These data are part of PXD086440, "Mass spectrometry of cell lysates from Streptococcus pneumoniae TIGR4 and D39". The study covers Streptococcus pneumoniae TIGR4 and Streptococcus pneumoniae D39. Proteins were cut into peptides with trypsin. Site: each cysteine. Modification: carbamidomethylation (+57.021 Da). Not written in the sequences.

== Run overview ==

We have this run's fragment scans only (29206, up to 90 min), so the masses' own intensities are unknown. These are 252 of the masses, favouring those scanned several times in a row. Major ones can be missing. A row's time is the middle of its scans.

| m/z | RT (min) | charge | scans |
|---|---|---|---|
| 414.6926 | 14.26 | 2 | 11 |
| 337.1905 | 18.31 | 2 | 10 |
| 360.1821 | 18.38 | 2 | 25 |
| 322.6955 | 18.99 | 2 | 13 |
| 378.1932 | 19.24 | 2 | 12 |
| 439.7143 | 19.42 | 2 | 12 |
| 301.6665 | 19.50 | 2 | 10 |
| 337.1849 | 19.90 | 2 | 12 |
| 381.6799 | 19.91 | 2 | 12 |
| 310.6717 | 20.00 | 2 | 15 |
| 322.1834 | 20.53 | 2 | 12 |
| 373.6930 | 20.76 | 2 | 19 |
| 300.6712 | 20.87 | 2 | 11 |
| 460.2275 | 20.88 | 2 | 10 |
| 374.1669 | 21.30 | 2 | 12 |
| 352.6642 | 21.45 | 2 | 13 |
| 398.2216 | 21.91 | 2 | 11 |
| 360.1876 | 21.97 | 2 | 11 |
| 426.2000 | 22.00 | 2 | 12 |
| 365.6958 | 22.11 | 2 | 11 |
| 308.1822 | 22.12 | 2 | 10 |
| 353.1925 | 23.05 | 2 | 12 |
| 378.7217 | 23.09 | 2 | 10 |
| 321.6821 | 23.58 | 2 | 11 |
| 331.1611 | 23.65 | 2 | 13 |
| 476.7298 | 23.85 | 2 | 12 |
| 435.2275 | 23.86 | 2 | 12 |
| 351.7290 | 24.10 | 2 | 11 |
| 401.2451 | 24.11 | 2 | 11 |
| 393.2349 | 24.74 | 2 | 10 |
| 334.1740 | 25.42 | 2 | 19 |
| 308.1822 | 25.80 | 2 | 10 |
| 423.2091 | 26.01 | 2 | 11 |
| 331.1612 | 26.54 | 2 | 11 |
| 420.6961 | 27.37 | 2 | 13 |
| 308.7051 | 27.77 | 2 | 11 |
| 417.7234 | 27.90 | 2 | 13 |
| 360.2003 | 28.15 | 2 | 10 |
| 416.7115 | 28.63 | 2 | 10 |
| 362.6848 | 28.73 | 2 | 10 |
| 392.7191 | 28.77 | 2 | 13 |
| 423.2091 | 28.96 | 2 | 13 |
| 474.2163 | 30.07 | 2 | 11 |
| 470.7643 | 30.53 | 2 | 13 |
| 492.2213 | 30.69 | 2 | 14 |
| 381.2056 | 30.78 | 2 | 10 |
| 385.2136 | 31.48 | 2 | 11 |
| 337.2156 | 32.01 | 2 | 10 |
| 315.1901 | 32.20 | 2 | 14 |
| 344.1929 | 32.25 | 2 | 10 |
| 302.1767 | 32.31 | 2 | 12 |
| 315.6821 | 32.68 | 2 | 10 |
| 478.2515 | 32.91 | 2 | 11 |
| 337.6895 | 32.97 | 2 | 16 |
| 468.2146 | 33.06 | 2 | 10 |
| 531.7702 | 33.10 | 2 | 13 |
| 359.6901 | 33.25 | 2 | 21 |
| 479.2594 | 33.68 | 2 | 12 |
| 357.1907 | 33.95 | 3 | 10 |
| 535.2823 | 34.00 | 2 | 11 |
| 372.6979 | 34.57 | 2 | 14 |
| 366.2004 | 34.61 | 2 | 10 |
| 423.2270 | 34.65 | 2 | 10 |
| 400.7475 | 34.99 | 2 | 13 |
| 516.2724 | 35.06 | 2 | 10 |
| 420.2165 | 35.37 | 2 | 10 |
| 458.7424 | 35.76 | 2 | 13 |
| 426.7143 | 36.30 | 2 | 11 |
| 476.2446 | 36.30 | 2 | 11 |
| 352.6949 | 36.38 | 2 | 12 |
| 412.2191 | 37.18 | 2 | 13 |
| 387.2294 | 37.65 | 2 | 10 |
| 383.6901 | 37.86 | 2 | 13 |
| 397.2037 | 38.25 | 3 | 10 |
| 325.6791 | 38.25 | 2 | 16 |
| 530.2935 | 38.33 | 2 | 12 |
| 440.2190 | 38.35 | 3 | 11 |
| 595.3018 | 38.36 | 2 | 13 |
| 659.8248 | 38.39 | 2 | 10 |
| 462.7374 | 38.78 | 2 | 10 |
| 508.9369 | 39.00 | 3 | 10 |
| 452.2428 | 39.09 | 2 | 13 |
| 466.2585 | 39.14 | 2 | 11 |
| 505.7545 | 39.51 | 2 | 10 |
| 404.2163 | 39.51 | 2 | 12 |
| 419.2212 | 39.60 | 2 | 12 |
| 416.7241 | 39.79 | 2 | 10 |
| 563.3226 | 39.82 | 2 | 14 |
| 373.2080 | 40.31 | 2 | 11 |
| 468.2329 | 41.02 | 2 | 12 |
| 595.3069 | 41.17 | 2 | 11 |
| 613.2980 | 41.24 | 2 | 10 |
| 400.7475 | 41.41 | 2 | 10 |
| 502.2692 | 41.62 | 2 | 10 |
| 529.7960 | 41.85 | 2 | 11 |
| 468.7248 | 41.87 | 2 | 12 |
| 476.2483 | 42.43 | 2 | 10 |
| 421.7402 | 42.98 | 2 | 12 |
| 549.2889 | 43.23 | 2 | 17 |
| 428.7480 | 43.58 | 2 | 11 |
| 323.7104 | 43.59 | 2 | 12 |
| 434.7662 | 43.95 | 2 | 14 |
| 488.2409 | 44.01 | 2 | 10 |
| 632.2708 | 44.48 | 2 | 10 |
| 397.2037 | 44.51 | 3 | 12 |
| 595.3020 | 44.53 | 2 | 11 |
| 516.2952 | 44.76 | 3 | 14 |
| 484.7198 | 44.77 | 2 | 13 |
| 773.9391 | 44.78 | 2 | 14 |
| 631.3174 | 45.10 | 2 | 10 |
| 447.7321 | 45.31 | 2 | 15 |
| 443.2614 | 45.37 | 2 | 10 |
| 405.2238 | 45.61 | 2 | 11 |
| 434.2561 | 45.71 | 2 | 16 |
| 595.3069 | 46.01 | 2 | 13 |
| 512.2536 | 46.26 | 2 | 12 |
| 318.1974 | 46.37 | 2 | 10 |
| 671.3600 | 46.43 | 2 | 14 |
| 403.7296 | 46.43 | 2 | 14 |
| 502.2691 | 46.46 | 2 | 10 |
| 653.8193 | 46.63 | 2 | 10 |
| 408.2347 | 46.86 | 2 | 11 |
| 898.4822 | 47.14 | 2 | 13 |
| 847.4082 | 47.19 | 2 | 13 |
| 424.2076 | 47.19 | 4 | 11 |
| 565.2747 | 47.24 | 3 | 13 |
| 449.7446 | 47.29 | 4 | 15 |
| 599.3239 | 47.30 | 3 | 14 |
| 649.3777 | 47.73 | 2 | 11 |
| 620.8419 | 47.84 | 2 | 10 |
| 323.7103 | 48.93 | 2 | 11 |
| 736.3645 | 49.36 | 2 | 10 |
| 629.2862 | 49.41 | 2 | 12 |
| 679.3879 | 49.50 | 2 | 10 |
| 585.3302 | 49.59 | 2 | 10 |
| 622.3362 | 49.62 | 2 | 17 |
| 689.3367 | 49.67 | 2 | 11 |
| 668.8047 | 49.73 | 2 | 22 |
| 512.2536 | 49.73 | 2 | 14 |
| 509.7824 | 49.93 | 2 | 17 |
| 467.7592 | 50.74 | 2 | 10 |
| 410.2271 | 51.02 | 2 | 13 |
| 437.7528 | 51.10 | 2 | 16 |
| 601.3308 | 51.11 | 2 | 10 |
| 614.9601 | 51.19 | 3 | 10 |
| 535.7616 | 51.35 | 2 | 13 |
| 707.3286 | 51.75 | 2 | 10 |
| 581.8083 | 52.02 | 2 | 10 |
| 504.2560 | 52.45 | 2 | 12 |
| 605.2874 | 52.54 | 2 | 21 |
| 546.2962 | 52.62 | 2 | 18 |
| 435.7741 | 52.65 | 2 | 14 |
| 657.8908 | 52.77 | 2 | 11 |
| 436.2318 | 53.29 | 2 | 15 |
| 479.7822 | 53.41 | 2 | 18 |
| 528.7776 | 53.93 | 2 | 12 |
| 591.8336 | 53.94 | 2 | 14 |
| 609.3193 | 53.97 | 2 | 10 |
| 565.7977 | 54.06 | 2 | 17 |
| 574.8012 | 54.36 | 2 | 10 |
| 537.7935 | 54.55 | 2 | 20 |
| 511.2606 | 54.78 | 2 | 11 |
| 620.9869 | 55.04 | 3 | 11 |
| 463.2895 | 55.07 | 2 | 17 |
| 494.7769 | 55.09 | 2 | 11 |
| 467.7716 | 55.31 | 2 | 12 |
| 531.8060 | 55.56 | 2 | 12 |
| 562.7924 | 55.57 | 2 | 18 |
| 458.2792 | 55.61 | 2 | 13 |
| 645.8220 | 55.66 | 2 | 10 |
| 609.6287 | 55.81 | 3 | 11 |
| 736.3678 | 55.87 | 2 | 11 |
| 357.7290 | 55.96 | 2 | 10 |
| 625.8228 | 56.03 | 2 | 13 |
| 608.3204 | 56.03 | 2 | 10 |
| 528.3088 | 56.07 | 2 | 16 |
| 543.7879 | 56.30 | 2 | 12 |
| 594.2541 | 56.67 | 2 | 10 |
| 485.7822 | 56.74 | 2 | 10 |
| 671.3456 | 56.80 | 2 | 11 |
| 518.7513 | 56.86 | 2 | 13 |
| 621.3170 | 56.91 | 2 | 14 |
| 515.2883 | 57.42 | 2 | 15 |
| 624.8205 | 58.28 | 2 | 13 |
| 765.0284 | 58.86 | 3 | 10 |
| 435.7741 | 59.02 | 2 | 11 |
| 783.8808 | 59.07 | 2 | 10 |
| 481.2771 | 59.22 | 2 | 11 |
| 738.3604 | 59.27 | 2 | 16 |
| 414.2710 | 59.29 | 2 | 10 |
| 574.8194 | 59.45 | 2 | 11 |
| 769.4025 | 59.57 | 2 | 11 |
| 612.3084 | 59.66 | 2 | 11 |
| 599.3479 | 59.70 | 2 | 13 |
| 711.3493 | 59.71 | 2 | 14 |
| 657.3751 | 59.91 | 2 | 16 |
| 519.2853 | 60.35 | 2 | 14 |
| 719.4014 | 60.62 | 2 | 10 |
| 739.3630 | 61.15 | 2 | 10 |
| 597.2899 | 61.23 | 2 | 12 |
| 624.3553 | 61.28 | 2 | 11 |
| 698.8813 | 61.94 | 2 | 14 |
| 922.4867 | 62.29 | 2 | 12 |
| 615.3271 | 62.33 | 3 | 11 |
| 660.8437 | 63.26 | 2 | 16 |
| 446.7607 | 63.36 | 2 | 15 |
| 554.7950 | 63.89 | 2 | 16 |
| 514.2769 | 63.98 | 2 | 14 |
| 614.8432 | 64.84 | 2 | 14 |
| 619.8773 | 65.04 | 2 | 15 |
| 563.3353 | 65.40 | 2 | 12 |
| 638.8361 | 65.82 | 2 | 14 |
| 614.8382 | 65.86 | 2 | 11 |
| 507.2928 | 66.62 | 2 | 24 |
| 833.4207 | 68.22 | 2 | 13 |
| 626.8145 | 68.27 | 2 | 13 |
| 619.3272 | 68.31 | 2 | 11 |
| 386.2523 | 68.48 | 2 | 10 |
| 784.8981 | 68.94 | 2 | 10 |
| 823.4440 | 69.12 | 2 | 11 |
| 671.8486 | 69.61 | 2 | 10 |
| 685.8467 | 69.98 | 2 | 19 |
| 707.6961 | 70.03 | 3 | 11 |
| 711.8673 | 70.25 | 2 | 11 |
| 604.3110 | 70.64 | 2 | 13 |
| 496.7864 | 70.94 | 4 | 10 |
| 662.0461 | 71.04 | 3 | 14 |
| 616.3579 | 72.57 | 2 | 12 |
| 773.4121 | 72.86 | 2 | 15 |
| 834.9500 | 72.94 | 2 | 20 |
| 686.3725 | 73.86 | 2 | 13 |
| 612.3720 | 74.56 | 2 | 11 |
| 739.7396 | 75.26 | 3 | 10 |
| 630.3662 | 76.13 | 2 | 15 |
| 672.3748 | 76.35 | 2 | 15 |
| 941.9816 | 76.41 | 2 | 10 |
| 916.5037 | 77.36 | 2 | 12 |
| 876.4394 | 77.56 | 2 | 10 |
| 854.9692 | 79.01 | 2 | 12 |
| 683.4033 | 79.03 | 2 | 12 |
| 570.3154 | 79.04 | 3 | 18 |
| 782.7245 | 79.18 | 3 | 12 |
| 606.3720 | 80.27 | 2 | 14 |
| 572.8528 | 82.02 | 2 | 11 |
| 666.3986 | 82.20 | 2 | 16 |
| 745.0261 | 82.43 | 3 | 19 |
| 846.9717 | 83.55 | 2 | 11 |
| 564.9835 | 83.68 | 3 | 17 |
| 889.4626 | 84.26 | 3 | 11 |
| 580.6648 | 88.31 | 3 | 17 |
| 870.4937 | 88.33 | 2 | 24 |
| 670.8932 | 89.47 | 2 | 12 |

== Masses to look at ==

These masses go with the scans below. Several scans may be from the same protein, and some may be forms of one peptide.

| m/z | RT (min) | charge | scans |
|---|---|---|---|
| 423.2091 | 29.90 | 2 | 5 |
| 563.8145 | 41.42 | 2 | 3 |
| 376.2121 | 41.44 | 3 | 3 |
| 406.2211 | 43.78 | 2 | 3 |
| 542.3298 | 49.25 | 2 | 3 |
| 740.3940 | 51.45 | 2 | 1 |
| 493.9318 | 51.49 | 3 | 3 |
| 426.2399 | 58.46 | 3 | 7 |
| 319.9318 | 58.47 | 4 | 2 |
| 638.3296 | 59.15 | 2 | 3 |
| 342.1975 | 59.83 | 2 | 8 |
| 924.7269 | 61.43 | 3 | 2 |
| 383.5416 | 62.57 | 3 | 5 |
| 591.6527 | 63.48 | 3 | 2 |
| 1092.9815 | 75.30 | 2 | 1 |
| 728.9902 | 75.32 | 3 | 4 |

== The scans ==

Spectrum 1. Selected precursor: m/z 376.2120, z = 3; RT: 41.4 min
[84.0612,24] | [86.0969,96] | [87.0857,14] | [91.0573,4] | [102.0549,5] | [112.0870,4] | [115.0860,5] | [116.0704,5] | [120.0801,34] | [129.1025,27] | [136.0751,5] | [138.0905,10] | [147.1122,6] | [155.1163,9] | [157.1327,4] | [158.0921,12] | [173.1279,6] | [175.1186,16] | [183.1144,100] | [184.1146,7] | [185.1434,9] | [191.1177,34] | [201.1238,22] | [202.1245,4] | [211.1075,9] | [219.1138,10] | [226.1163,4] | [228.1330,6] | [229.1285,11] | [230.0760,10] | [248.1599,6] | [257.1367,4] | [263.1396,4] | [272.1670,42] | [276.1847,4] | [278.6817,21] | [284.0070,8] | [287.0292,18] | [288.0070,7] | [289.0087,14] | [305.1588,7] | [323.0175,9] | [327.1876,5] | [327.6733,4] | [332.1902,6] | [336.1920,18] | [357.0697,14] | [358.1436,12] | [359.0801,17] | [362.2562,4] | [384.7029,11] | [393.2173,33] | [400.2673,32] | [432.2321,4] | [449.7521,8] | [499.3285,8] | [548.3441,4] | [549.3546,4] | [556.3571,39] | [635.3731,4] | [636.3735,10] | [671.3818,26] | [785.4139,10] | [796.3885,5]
Ion assignments:
- 175.1186: y1
- 272.1670: y2
- 400.2673: y3
- 499.3285: y4
- 556.3571: y5
- 278.6817: y5^2
- 671.3818: y6
- 336.1920: y6^2
- 785.4139: y7
- 393.2173: y7^2
- 449.7521: y8^2
- 158.0921: y1-NH3
- 327.1876: y6-H2O^2
- 384.7029: y7-NH3^2
- 211.1075: b2-H2O
- 102.0549: a1
- 201.1238: a2
- 228.1330: internal LN
- 230.0760: internal ND
- 86.0969: imm. L/I
- 112.0870: imm. R-NH3
Putative peptide: EVLNDGVKPR, 99%
Protein: Aspartate-semialdehyde dehydrogenase (asd, A0A0H2UPS5)

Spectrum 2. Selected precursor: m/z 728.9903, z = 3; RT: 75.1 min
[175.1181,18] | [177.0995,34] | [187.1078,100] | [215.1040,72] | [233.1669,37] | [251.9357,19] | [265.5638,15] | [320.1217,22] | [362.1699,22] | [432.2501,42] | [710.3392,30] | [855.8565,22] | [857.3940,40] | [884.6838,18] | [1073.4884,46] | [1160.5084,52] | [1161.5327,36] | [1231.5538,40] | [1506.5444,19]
Ion assignments:
- 175.1181: y1
- 432.2501: y3
- 710.3392: y5
- 1073.4884: y8
- 1160.5084: y9
- 1231.5538: y10
- 855.8565: y14^2
- 215.1040: b2
- 362.1699: b3
- 187.1078: a2
- 320.1217: internal GFD
Putative peptide: DVFLGFDCASSEFYDKER, 50%; DVFIGFDCASSEFYDKER, 50%
Mass alone cannot separate the I and L versions.
Protein: Enolase (eno, Q04KG2)

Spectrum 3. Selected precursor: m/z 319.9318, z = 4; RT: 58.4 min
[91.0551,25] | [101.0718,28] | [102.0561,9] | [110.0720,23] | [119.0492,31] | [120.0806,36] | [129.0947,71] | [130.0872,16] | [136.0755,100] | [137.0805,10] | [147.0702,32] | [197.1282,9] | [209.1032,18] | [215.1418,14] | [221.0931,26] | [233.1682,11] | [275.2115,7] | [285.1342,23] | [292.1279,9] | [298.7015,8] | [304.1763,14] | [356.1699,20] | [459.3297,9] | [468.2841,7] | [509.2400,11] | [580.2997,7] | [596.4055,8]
Ion assignments:
- 275.2115: y2
- 459.3297: y4
- 298.7015: y5^2
- 221.0931: b2
- 292.1279: b3
- 130.0872: y1-NH3
- 209.1032: internal HA
- 285.1342: internal FH
- 102.0561: imm. E
- 110.0720: imm. H
- 120.0806: imm. F
- 136.0755: imm. Y
- 137.0805: imm. Y+i
Putative peptide: YGAEIFHALKK, 99%
Protein: Enolase (eno, Q04KG2)

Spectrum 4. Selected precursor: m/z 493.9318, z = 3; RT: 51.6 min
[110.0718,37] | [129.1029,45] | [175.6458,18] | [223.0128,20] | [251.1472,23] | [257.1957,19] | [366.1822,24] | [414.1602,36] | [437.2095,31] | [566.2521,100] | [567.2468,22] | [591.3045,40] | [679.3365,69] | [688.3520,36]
Ion assignments:
- 591.3045: y6
- 688.3520: y7
- 437.2095: b4
- 566.2521: b5
- 679.3365: b6
- 257.1957: y2-H2O
- 251.1472: internal LH
- 414.1602: internal PSGGD
- 110.0718: imm. H
Putative peptide: DLHAEILPSGGDKK, 90%
Protein: Aspartate-semialdehyde dehydrogenase (asd, A0A0H2UPS5)

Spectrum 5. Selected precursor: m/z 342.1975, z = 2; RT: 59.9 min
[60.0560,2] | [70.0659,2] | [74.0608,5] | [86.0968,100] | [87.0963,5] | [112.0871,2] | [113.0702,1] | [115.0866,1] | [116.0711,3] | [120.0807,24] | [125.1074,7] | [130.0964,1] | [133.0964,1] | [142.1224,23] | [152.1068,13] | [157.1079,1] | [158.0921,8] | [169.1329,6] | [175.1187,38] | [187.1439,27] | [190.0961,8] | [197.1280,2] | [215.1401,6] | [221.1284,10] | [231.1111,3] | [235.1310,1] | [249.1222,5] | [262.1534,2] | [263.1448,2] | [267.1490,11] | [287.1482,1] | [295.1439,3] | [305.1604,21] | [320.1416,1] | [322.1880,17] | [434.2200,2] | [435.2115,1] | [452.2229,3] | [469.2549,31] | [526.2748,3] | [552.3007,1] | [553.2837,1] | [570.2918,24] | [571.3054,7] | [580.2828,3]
Ion assignments: none
Putative peptide: unknown

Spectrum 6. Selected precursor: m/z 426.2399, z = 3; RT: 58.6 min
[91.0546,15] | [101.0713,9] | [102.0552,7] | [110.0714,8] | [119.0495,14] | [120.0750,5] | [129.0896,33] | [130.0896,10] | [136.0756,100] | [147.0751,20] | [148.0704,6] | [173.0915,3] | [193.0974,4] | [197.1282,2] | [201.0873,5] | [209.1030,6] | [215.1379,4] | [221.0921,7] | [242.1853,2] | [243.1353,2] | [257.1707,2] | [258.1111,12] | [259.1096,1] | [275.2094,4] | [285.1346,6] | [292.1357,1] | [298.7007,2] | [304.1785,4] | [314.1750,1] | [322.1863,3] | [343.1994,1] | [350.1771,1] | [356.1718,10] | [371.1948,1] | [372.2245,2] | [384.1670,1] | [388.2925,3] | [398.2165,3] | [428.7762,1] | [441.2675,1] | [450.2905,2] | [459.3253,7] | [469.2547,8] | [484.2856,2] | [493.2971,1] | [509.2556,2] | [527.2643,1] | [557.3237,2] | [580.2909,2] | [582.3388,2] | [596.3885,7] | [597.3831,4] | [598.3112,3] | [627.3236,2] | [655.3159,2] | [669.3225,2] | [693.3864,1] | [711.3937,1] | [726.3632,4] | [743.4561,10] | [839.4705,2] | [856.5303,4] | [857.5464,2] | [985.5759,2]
Same neutral mass as scan 3, at another charge and at about the same time. The peaks in common include that scan's b2, y2, y4 and y5^2.
Ion assignments:
- 275.2094: y2
- 388.2925: y3
- 459.3253: y4
- 596.3885: y5
- 298.7007: y5^2
- 743.4561: y6
- 372.2245: y6^2
- 856.5303: y7
- 428.7762: y7^2
- 985.5759: y8
- 493.2971: y8^2
- 557.3237: y10^2
- 221.0921: b2
- 484.2856: y8-H2O^2
- 193.0974: a2
- 173.0915: internal AE-CO
- 201.0873: internal AE
- 209.1030: internal HA
- 215.1379: internal EI-CO
- 242.1853: internal LK
- 243.1353: internal EI
- 285.1346: internal FH
- 322.1863: internal HAL
- 356.1718: internal FHA
- 371.1948: internal GAEI
- 398.2165: internal IFH
- 469.2547: internal IFHA
- 527.2643: internal EIFH
- 102.0552: imm. E
- 110.0714: imm. H
- 136.0756: imm. Y
Putative peptide: YGAEIFHALKK, 99%
Protein: Enolase (eno, Q04KG2)

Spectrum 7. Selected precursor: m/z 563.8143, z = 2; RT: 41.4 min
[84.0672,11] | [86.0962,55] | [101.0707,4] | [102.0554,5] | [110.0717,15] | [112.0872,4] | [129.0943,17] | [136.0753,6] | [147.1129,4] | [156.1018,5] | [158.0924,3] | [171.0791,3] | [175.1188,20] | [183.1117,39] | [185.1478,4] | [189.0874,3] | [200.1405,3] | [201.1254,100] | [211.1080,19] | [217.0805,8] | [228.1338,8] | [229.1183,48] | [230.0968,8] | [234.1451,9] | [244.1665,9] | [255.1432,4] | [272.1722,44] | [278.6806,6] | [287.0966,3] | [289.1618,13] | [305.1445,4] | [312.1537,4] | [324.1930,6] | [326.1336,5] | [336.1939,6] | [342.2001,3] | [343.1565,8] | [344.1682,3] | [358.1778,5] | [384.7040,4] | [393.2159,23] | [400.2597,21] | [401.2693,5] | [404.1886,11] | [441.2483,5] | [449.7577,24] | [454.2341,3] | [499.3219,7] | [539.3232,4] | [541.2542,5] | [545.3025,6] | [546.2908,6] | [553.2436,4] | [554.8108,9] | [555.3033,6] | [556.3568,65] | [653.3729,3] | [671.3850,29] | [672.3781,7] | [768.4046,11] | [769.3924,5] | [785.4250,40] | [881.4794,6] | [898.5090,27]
The same neutral mass as scan 1, in a different charge state and at about the same time. Recurring here: that scan's y3, y5, y5^2, y6, y6^2, y7, y7^2 and y8^2.
Ion assignments:
- 175.1188: y1
- 272.1722: y2
- 400.2597: y3
- 556.3568: y5
- 278.6806: y5^2
- 671.3850: y6
- 336.1939: y6^2
- 785.4250: y7
- 393.2159: y7^2
- 898.5090: y8
- 449.7577: y8^2
- 229.1183: b2
- 342.2001: b3
- 158.0924: y1-NH3
- 255.1432: y2-NH3
- 539.3232: y5-NH3
- 653.3729: y6-H2O
- 768.4046: y7-NH3
- 384.7040: y7-NH3^2
- 881.4794: y8-NH3
- 441.2483: y8-NH3^2
- 211.1080: b2-H2O
- 324.1930: b3-H2O
- 102.0554: a1
- 201.1254: a2
- 554.8108: prec-H2O^2
- 555.3033: prec-NH3^2
- 200.1405: internal LN-CO
- 228.1338: internal LN
- 287.0966: internal NDG
- 86.0962: imm. L/I
- 112.0872: imm. R-NH3
Putative peptide: EVLNDGVKPR, 99%
Protein: Aspartate-semialdehyde dehydrogenase (asd, A0A0H2UPS5)

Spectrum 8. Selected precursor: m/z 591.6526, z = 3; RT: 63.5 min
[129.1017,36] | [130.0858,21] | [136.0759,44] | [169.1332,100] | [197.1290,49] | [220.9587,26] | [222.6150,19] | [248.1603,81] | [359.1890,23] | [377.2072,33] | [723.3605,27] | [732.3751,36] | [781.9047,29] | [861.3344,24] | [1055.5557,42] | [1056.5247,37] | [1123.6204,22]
Ion assignments:
- 248.1603: y2
- 377.2072: y3
- 732.3751: y13^2
- 781.9047: y14^2
- 129.1017: y1-H2O
- 130.0858: y1-NH3
- 359.1890: y3-H2O
- 723.3605: y13-H2O^2
- 169.1332: internal PV-CO
- 197.1290: internal PV
- 136.0759: imm. Y
Putative peptide: IPVLSAHSESVYIETK, 90%
Protein: Aspartate-semialdehyde dehydrogenase (asd, A0A0H2UPS5)

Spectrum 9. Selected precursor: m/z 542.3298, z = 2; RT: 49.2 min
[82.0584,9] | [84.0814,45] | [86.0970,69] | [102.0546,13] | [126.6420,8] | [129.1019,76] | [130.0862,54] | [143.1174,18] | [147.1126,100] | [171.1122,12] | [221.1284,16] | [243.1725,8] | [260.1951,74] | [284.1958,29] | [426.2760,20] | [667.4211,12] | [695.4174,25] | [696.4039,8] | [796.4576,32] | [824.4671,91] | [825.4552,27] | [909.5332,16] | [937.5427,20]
Ion assignments:
- 147.1126: y1
- 260.1951: y2
- 171.1122: b2
- 426.2760: b4
- 695.4174: b7
- 824.4671: b8
- 937.5427: b9
- 129.1019: y1-H2O
- 130.0862: y1-NH3
- 243.1725: y2-NH3
- 796.4576: y7-H2O
- 143.1174: a2
- 667.4211: a7
- 84.0814: imm. K-NH3
- 86.0970: imm. L/I
- 102.0546: imm. E
Putative peptide: GLVRPTAELK, 99%
Protein: Aspartate-semialdehyde dehydrogenase (asd, A0A0H2UPS5)

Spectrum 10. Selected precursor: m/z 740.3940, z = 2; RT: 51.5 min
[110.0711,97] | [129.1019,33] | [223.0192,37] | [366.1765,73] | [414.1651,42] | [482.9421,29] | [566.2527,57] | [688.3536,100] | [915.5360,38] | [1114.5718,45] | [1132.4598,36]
Ion assignments:
- 688.3536: y7
- 366.1765: b3
- 566.2527: b5
- 129.1019: y1-H2O
- 414.1651: internal PSGGD
- 110.0711: imm. H
Putative peptide: DLHAEILPSGGDKK, 60%
Protein: Aspartate-semialdehyde dehydrogenase (asd, A0A0H2UPS5), if the peptide is right

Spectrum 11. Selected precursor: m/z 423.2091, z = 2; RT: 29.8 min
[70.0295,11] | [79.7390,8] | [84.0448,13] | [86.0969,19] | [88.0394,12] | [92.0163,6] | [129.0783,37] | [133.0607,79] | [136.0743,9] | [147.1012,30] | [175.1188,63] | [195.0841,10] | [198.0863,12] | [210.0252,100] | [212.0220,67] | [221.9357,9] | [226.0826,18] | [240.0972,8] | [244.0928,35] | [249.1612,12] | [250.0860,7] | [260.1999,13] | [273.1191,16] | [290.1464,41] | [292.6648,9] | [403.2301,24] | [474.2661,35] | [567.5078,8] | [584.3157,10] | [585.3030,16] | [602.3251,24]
Ion assignments:
- 175.1188: y1
- 290.1464: y2
- 403.2301: y3
- 474.2661: y4
- 602.3251: y5
- 244.0928: b2
- 273.1191: y2-NH3
- 584.3157: y5-H2O
- 585.3030: y5-NH3
- 292.6648: y5-H2O^2
- 226.0826: b2-H2O
- 88.0394: a1
- 84.0448: imm. Q-NH3
- 86.0969: imm. L/I
Putative peptide: DQQAIDR, 99%
Protein: Enolase (eno, Q04KG2)

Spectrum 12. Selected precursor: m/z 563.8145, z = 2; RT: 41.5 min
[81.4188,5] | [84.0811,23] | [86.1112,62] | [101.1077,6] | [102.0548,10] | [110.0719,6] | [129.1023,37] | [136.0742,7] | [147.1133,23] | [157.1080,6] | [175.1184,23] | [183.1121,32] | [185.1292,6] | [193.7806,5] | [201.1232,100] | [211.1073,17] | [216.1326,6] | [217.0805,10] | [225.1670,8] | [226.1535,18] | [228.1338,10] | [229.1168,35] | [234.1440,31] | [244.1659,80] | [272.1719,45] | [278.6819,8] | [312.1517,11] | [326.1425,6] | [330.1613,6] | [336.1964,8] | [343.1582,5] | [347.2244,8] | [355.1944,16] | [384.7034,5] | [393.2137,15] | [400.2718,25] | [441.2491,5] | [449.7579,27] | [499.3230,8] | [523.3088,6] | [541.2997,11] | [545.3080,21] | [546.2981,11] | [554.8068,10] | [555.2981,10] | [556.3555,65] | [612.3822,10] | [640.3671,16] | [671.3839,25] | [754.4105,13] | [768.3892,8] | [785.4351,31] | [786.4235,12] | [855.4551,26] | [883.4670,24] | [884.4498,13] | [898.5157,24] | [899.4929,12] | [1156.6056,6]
Same neutral mass as scan 1, in a different charge state and at about the same time. Shared peaks include that scan's y2, y3, y5, y5^2, y6, y6^2, y7^2 and y8^2.
Ion assignments:
- 175.1184: y1
- 272.1719: y2
- 400.2718: y3
- 556.3555: y5
- 278.6819: y5^2
- 671.3839: y6
- 336.1964: y6^2
- 785.4351: y7
- 393.2137: y7^2
- 898.5157: y8
- 449.7579: y8^2
- 229.1168: b2
- 855.4551: b8
- 157.1080: y1-H2O
- 768.3892: y7-NH3
- 384.7034: y7-NH3^2
- 441.2491: y8-NH3^2
- 211.1073: b2-H2O
- 102.0548: a1
- 201.1232: a2
- 554.8068: prec-H2O^2
- 555.2981: prec-NH3^2
- 226.1535: internal KP
- 228.1338: internal LN
- 343.1582: internal LND
- 84.0811: imm. K-NH3
- 101.1077: imm. K
Putative peptide: EVLNDGVKPR, 99%
Protein: Aspartate-semialdehyde dehydrogenase (asd, A0A0H2UPS5)

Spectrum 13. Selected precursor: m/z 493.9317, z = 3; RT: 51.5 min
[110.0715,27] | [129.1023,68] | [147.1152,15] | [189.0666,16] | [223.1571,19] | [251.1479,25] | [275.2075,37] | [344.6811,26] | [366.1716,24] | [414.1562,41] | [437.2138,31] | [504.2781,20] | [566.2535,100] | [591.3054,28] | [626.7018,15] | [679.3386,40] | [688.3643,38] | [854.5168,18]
Same precursor as scan 4 and at about the same time. Shared peaks include that scan's b4, b5, b6, y6 and y7.
Ion assignments:
- 147.1152: y1
- 275.2075: y2
- 504.2781: y5
- 591.3054: y6
- 688.3643: y7
- 344.6811: y7^2
- 366.1716: b3
- 437.2138: b4
- 566.2535: b5
- 679.3386: b6
- 129.1023: y1-H2O
- 223.1571: internal LH-CO
- 251.1479: internal LH
- 110.0715: imm. H
Putative peptide: DLHAEILPSGGDKK, 99%
Protein: Aspartate-semialdehyde dehydrogenase (asd, A0A0H2UPS5)

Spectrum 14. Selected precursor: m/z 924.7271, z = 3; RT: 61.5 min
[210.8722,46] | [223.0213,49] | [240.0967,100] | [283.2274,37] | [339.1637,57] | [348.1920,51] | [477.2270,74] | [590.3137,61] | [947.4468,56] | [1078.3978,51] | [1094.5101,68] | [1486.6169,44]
Ion assignments:
- 348.1920: y3
- 477.2270: y4
- 590.3137: y5
- 947.4468: y8
- 1094.5101: y9
- 240.0967: b2-H2O
- 339.1637: b3-H2O
- 1078.3978: b9-H2O
Putative peptide: EQVEDQDHDFYGSQFDNQIENSK, 60%
Protein: UDP-N-acetylmuramoyl-L-alanyl-D-glutamate--L-lysine ligase (murE, Q04JL8), if the peptide is right

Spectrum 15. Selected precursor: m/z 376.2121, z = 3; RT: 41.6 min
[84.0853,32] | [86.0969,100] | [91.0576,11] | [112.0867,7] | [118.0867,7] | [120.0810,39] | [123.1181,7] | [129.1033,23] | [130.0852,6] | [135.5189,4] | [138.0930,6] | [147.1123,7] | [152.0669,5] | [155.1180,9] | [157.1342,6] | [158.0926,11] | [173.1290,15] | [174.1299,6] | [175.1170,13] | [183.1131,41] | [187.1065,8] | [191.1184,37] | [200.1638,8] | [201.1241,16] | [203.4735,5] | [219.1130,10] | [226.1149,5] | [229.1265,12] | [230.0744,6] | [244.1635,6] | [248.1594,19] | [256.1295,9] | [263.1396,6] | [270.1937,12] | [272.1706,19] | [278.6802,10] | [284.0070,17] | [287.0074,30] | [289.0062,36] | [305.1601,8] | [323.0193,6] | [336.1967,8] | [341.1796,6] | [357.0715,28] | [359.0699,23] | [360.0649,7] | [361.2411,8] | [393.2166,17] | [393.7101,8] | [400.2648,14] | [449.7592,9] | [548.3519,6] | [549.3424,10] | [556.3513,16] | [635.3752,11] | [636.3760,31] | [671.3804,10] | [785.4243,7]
The same neutral mass as scan 12, at another charge and at about the same time. The peaks in common include scan 12's y3, y5, y5^2, y6, y6^2, y7, y7^2 and y8^2.
Ion assignments:
- 175.1170: y1
- 272.1706: y2
- 400.2648: y3
- 556.3513: y5
- 278.6802: y5^2
- 671.3804: y6
- 336.1967: y6^2
- 785.4243: y7
- 393.2166: y7^2
- 449.7592: y8^2
- 158.0926: y1-NH3
- 201.1241: a2
- 86.0969: imm. L/I
- 112.0867: imm. R-NH3
Putative peptide: EVLNDGVKPR, 99%
Protein: Aspartate-semialdehyde dehydrogenase (asd, A0A0H2UPS5)

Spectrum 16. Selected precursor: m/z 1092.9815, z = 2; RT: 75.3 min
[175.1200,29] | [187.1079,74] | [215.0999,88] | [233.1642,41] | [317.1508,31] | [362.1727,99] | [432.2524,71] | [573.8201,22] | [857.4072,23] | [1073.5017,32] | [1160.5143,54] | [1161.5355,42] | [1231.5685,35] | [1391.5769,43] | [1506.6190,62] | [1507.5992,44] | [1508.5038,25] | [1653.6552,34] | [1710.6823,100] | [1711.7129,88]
Ion assignments:
- 175.1200: y1
- 432.2524: y3
- 857.4072: y6
- 1073.5017: y8
- 1160.5143: y9
- 1231.5685: y10
- 1391.5769: y11
- 1506.6190: y12
- 1653.6552: y13
- 1710.6823: y14
- 215.0999: b2
- 362.1727: b3
- 187.1079: a2
Putative peptide: DVFLGFDCASSEFYDKER, 50%; DVFIGFDCASSEFYDKER, 50%
Mass alone cannot separate the I and L versions.
Protein: Enolase (eno, Q04KG2)

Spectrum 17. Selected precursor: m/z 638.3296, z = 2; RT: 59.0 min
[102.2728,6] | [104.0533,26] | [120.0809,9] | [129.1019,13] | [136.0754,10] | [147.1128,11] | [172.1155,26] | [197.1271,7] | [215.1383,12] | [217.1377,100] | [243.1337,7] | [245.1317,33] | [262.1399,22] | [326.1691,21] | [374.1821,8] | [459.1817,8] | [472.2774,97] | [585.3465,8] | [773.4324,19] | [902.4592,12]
Ion assignments:
- 147.1128: y1
- 262.1399: y2
- 472.2774: y4
- 245.1317: b2
- 129.1019: y1-H2O
- 217.1377: a2
- 197.1271: internal TL-H2O
- 215.1383: internal TL
- 243.1337: internal LE
- 326.1691: internal PID
- 104.0533: imm. M
Putative peptide: MLEESTLPIDK, 99%
Protein: Aspartate-semialdehyde dehydrogenase (asd, A0A0H2UPS5)

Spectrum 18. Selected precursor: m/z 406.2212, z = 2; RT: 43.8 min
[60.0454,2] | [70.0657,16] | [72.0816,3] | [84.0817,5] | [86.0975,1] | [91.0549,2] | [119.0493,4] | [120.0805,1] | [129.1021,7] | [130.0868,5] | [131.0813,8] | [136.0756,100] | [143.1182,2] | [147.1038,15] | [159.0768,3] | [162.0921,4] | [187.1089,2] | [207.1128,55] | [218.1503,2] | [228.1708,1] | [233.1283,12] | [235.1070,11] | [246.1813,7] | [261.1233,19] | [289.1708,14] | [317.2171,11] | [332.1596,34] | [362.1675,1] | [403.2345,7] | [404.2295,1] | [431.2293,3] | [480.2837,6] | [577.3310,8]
Ion assignments:
- 246.1813: y2
- 317.2171: y3
- 480.2837: y4
- 577.3310: y5
- 289.1708: y5^2
- 235.1070: b2
- 332.1596: b3
- 129.1021: y1-H2O
- 130.0868: y1-NH3
- 228.1708: y2-H2O
- 207.1128: a2
- 233.1283: internal PY-CO
- 261.1233: internal PY
- 431.2293: internal PYAV
- 70.0657: imm. P
- 72.0816: imm. V
- 84.0817: imm. K-NH3
- 136.0756: imm. Y
Putative peptide: YAPYAVK, 98%
Protein: Aspartate-semialdehyde dehydrogenase (asd, A0A0H2UPS5)

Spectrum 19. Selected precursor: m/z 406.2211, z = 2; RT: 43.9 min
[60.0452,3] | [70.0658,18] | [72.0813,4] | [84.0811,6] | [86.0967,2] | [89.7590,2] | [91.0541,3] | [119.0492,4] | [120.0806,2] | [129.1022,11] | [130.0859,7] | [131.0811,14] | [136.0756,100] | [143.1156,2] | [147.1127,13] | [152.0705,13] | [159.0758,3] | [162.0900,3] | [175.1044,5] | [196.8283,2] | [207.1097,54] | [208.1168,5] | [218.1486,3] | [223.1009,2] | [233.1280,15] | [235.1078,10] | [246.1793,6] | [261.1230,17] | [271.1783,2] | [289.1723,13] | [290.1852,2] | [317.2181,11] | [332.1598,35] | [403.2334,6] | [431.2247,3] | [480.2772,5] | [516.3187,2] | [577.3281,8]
Same precursor as scan 18 and at about the same time. Shared peaks include scan 18's b2, b3, y2, y3, y4, y5 and y5^2.
Ion assignments:
- 147.1127: y1
- 246.1793: y2
- 317.2181: y3
- 480.2772: y4
- 577.3281: y5
- 289.1723: y5^2
- 235.1078: b2
- 332.1598: b3
- 129.1022: y1-H2O
- 130.0859: y1-NH3
- 207.1097: a2
- 233.1280: internal PY-CO
- 261.1230: internal PY
- 70.0658: imm. P
- 72.0813: imm. V
- 84.0811: imm. K-NH3
- 136.0756: imm. Y
Putative peptide: YAPYAVK, 99%
Protein: Aspartate-semialdehyde dehydrogenase (asd, A0A0H2UPS5)

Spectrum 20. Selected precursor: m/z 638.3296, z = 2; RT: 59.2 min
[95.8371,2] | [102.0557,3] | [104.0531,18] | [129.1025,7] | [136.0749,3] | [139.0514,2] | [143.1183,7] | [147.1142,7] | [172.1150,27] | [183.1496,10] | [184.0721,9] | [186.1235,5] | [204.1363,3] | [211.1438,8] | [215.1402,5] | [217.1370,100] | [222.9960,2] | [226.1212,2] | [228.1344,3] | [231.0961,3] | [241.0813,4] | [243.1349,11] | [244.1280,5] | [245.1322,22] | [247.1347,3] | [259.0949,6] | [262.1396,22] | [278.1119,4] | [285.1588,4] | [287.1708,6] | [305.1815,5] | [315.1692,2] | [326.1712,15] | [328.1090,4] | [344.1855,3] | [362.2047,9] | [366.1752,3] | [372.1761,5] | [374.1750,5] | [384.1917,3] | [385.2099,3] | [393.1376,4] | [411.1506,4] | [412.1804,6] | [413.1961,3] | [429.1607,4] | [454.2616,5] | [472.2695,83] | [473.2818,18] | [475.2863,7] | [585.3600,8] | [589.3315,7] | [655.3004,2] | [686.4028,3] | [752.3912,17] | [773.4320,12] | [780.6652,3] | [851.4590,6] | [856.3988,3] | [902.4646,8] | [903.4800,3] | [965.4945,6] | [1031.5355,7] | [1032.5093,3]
Same precursor as scan 17 and at about the same time. Recurring here: that scan's b2, y1, y2 and y4.
Ion assignments:
- 147.1142: y1
- 262.1396: y2
- 472.2695: y4
- 585.3600: y5
- 686.4028: y6
- 773.4320: y7
- 1031.5355: y9
- 245.1322: b2
- 374.1750: b3
- 129.1025: y1-H2O
- 244.1280: y2-H2O
- 454.2616: y4-H2O
- 217.1370: a2
- 183.1496: internal LP-CO
- 211.1438: internal LP
- 215.1402: internal TL
- 243.1349: internal LE
- 326.1712: internal PID
- 372.1761: internal LEE
- 102.0557: imm. E
- 104.0531: imm. M
Putative peptide: MLEESTLPIDK, 99%
Protein: Aspartate-semialdehyde dehydrogenase (asd, A0A0H2UPS5)

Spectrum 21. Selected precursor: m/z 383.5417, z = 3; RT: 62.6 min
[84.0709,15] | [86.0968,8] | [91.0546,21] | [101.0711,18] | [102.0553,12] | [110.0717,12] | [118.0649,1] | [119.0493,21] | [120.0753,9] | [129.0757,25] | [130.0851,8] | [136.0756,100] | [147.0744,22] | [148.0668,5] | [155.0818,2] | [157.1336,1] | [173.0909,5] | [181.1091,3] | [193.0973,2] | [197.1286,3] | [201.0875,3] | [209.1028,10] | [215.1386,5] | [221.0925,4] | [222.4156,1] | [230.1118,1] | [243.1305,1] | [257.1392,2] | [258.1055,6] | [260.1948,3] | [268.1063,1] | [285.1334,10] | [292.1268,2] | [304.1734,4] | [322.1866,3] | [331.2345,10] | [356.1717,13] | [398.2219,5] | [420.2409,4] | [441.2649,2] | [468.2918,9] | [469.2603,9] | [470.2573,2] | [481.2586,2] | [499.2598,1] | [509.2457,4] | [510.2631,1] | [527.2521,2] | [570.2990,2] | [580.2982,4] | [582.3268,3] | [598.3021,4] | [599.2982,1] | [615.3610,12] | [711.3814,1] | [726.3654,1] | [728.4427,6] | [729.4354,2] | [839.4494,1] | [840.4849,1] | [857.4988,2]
Against scan 6, the neutral mass is about 128.09 Da lighter. Shared peaks include scan 6's b2. Moved by the same mass: that scan's y3 to 260.1948 (y2 here), y4 to 331.2345 (y3 here), y5 to 468.2918 (y4 here), y6 to 615.3610 (y5 here), y7 to 728.4427 (y6 here).
Ion assignments:
- 260.1948: y2
- 331.2345: y3
- 468.2918: y4
- 615.3610: y5
- 728.4427: y6
- 857.4988: y7
- 221.0925: b2
- 292.1268: b3
- 130.0851: y1-NH3
- 420.2409: y7-H2O^2
- 193.0973: a2
- 173.0909: internal AE-CO
- 181.1091: internal HA-CO
- 201.0875: internal AE
- 209.1028: internal HA
- 257.1392: internal FH-CO
- 285.1334: internal FH
- 322.1866: internal HAL
- 356.1717: internal FHA
- 86.0968: imm. L/I
- 102.0553: imm. E
- 110.0717: imm. H
- 136.0756: imm. Y
Putative peptide: YGAEIFHALK, 99%
Protein: Enolase (eno, Q04KG2)

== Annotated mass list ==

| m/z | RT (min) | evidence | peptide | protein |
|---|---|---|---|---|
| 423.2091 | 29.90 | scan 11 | DQQAIDR | eno |
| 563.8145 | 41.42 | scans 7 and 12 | EVLNDGVKPR | asd |
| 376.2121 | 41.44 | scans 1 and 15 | EVLNDGVKPR | asd |
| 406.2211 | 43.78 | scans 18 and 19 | YAPYAVK | asd |
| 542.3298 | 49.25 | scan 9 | GLVRPTAELK | asd |
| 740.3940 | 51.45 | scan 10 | DLHAEILPSGGDKK (uncertain) | asd, if the peptide is right |
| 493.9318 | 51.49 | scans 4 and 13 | DLHAEILPSGGDKK | asd |
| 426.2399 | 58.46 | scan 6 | YGAEIFHALKK | eno |
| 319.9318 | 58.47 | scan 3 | YGAEIFHALKK | eno |
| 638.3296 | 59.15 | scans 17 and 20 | MLEESTLPIDK | asd |
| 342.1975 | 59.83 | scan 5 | not assigned | - |
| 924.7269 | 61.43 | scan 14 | EQVEDQDHDFYGSQFDNQIENSK (uncertain) | murE, if the peptide is right |
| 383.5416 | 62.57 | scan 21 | YGAEIFHALK | eno |
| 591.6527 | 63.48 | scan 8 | IPVLSAHSESVYIETK | asd |
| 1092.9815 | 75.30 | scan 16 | DVFLGFDCASSEFYDKER (I or L uncertain) | eno |
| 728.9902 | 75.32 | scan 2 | DVFLGFDCASSEFYDKER (I or L uncertain) | eno |

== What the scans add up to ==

- Scans 1, 4, 7, 8, 9, 12, 13, 15, 17, 18, 19 and 20: 6 peptides of Aspartate-semialdehyde dehydrogenase (asd, A0A0H2UPS5). These scans cover residues 21-31, 80-86, 174-197, 246-261 and 345-354 of its 358 residues. Scan 10 may belong here too.
- Scans 2, 3, 6, 11, 16 and 21: 4 peptides of Enolase (eno, Q04KG2). These scans cover residues 86-92, 181-191 and 236-253 of its 434 residues.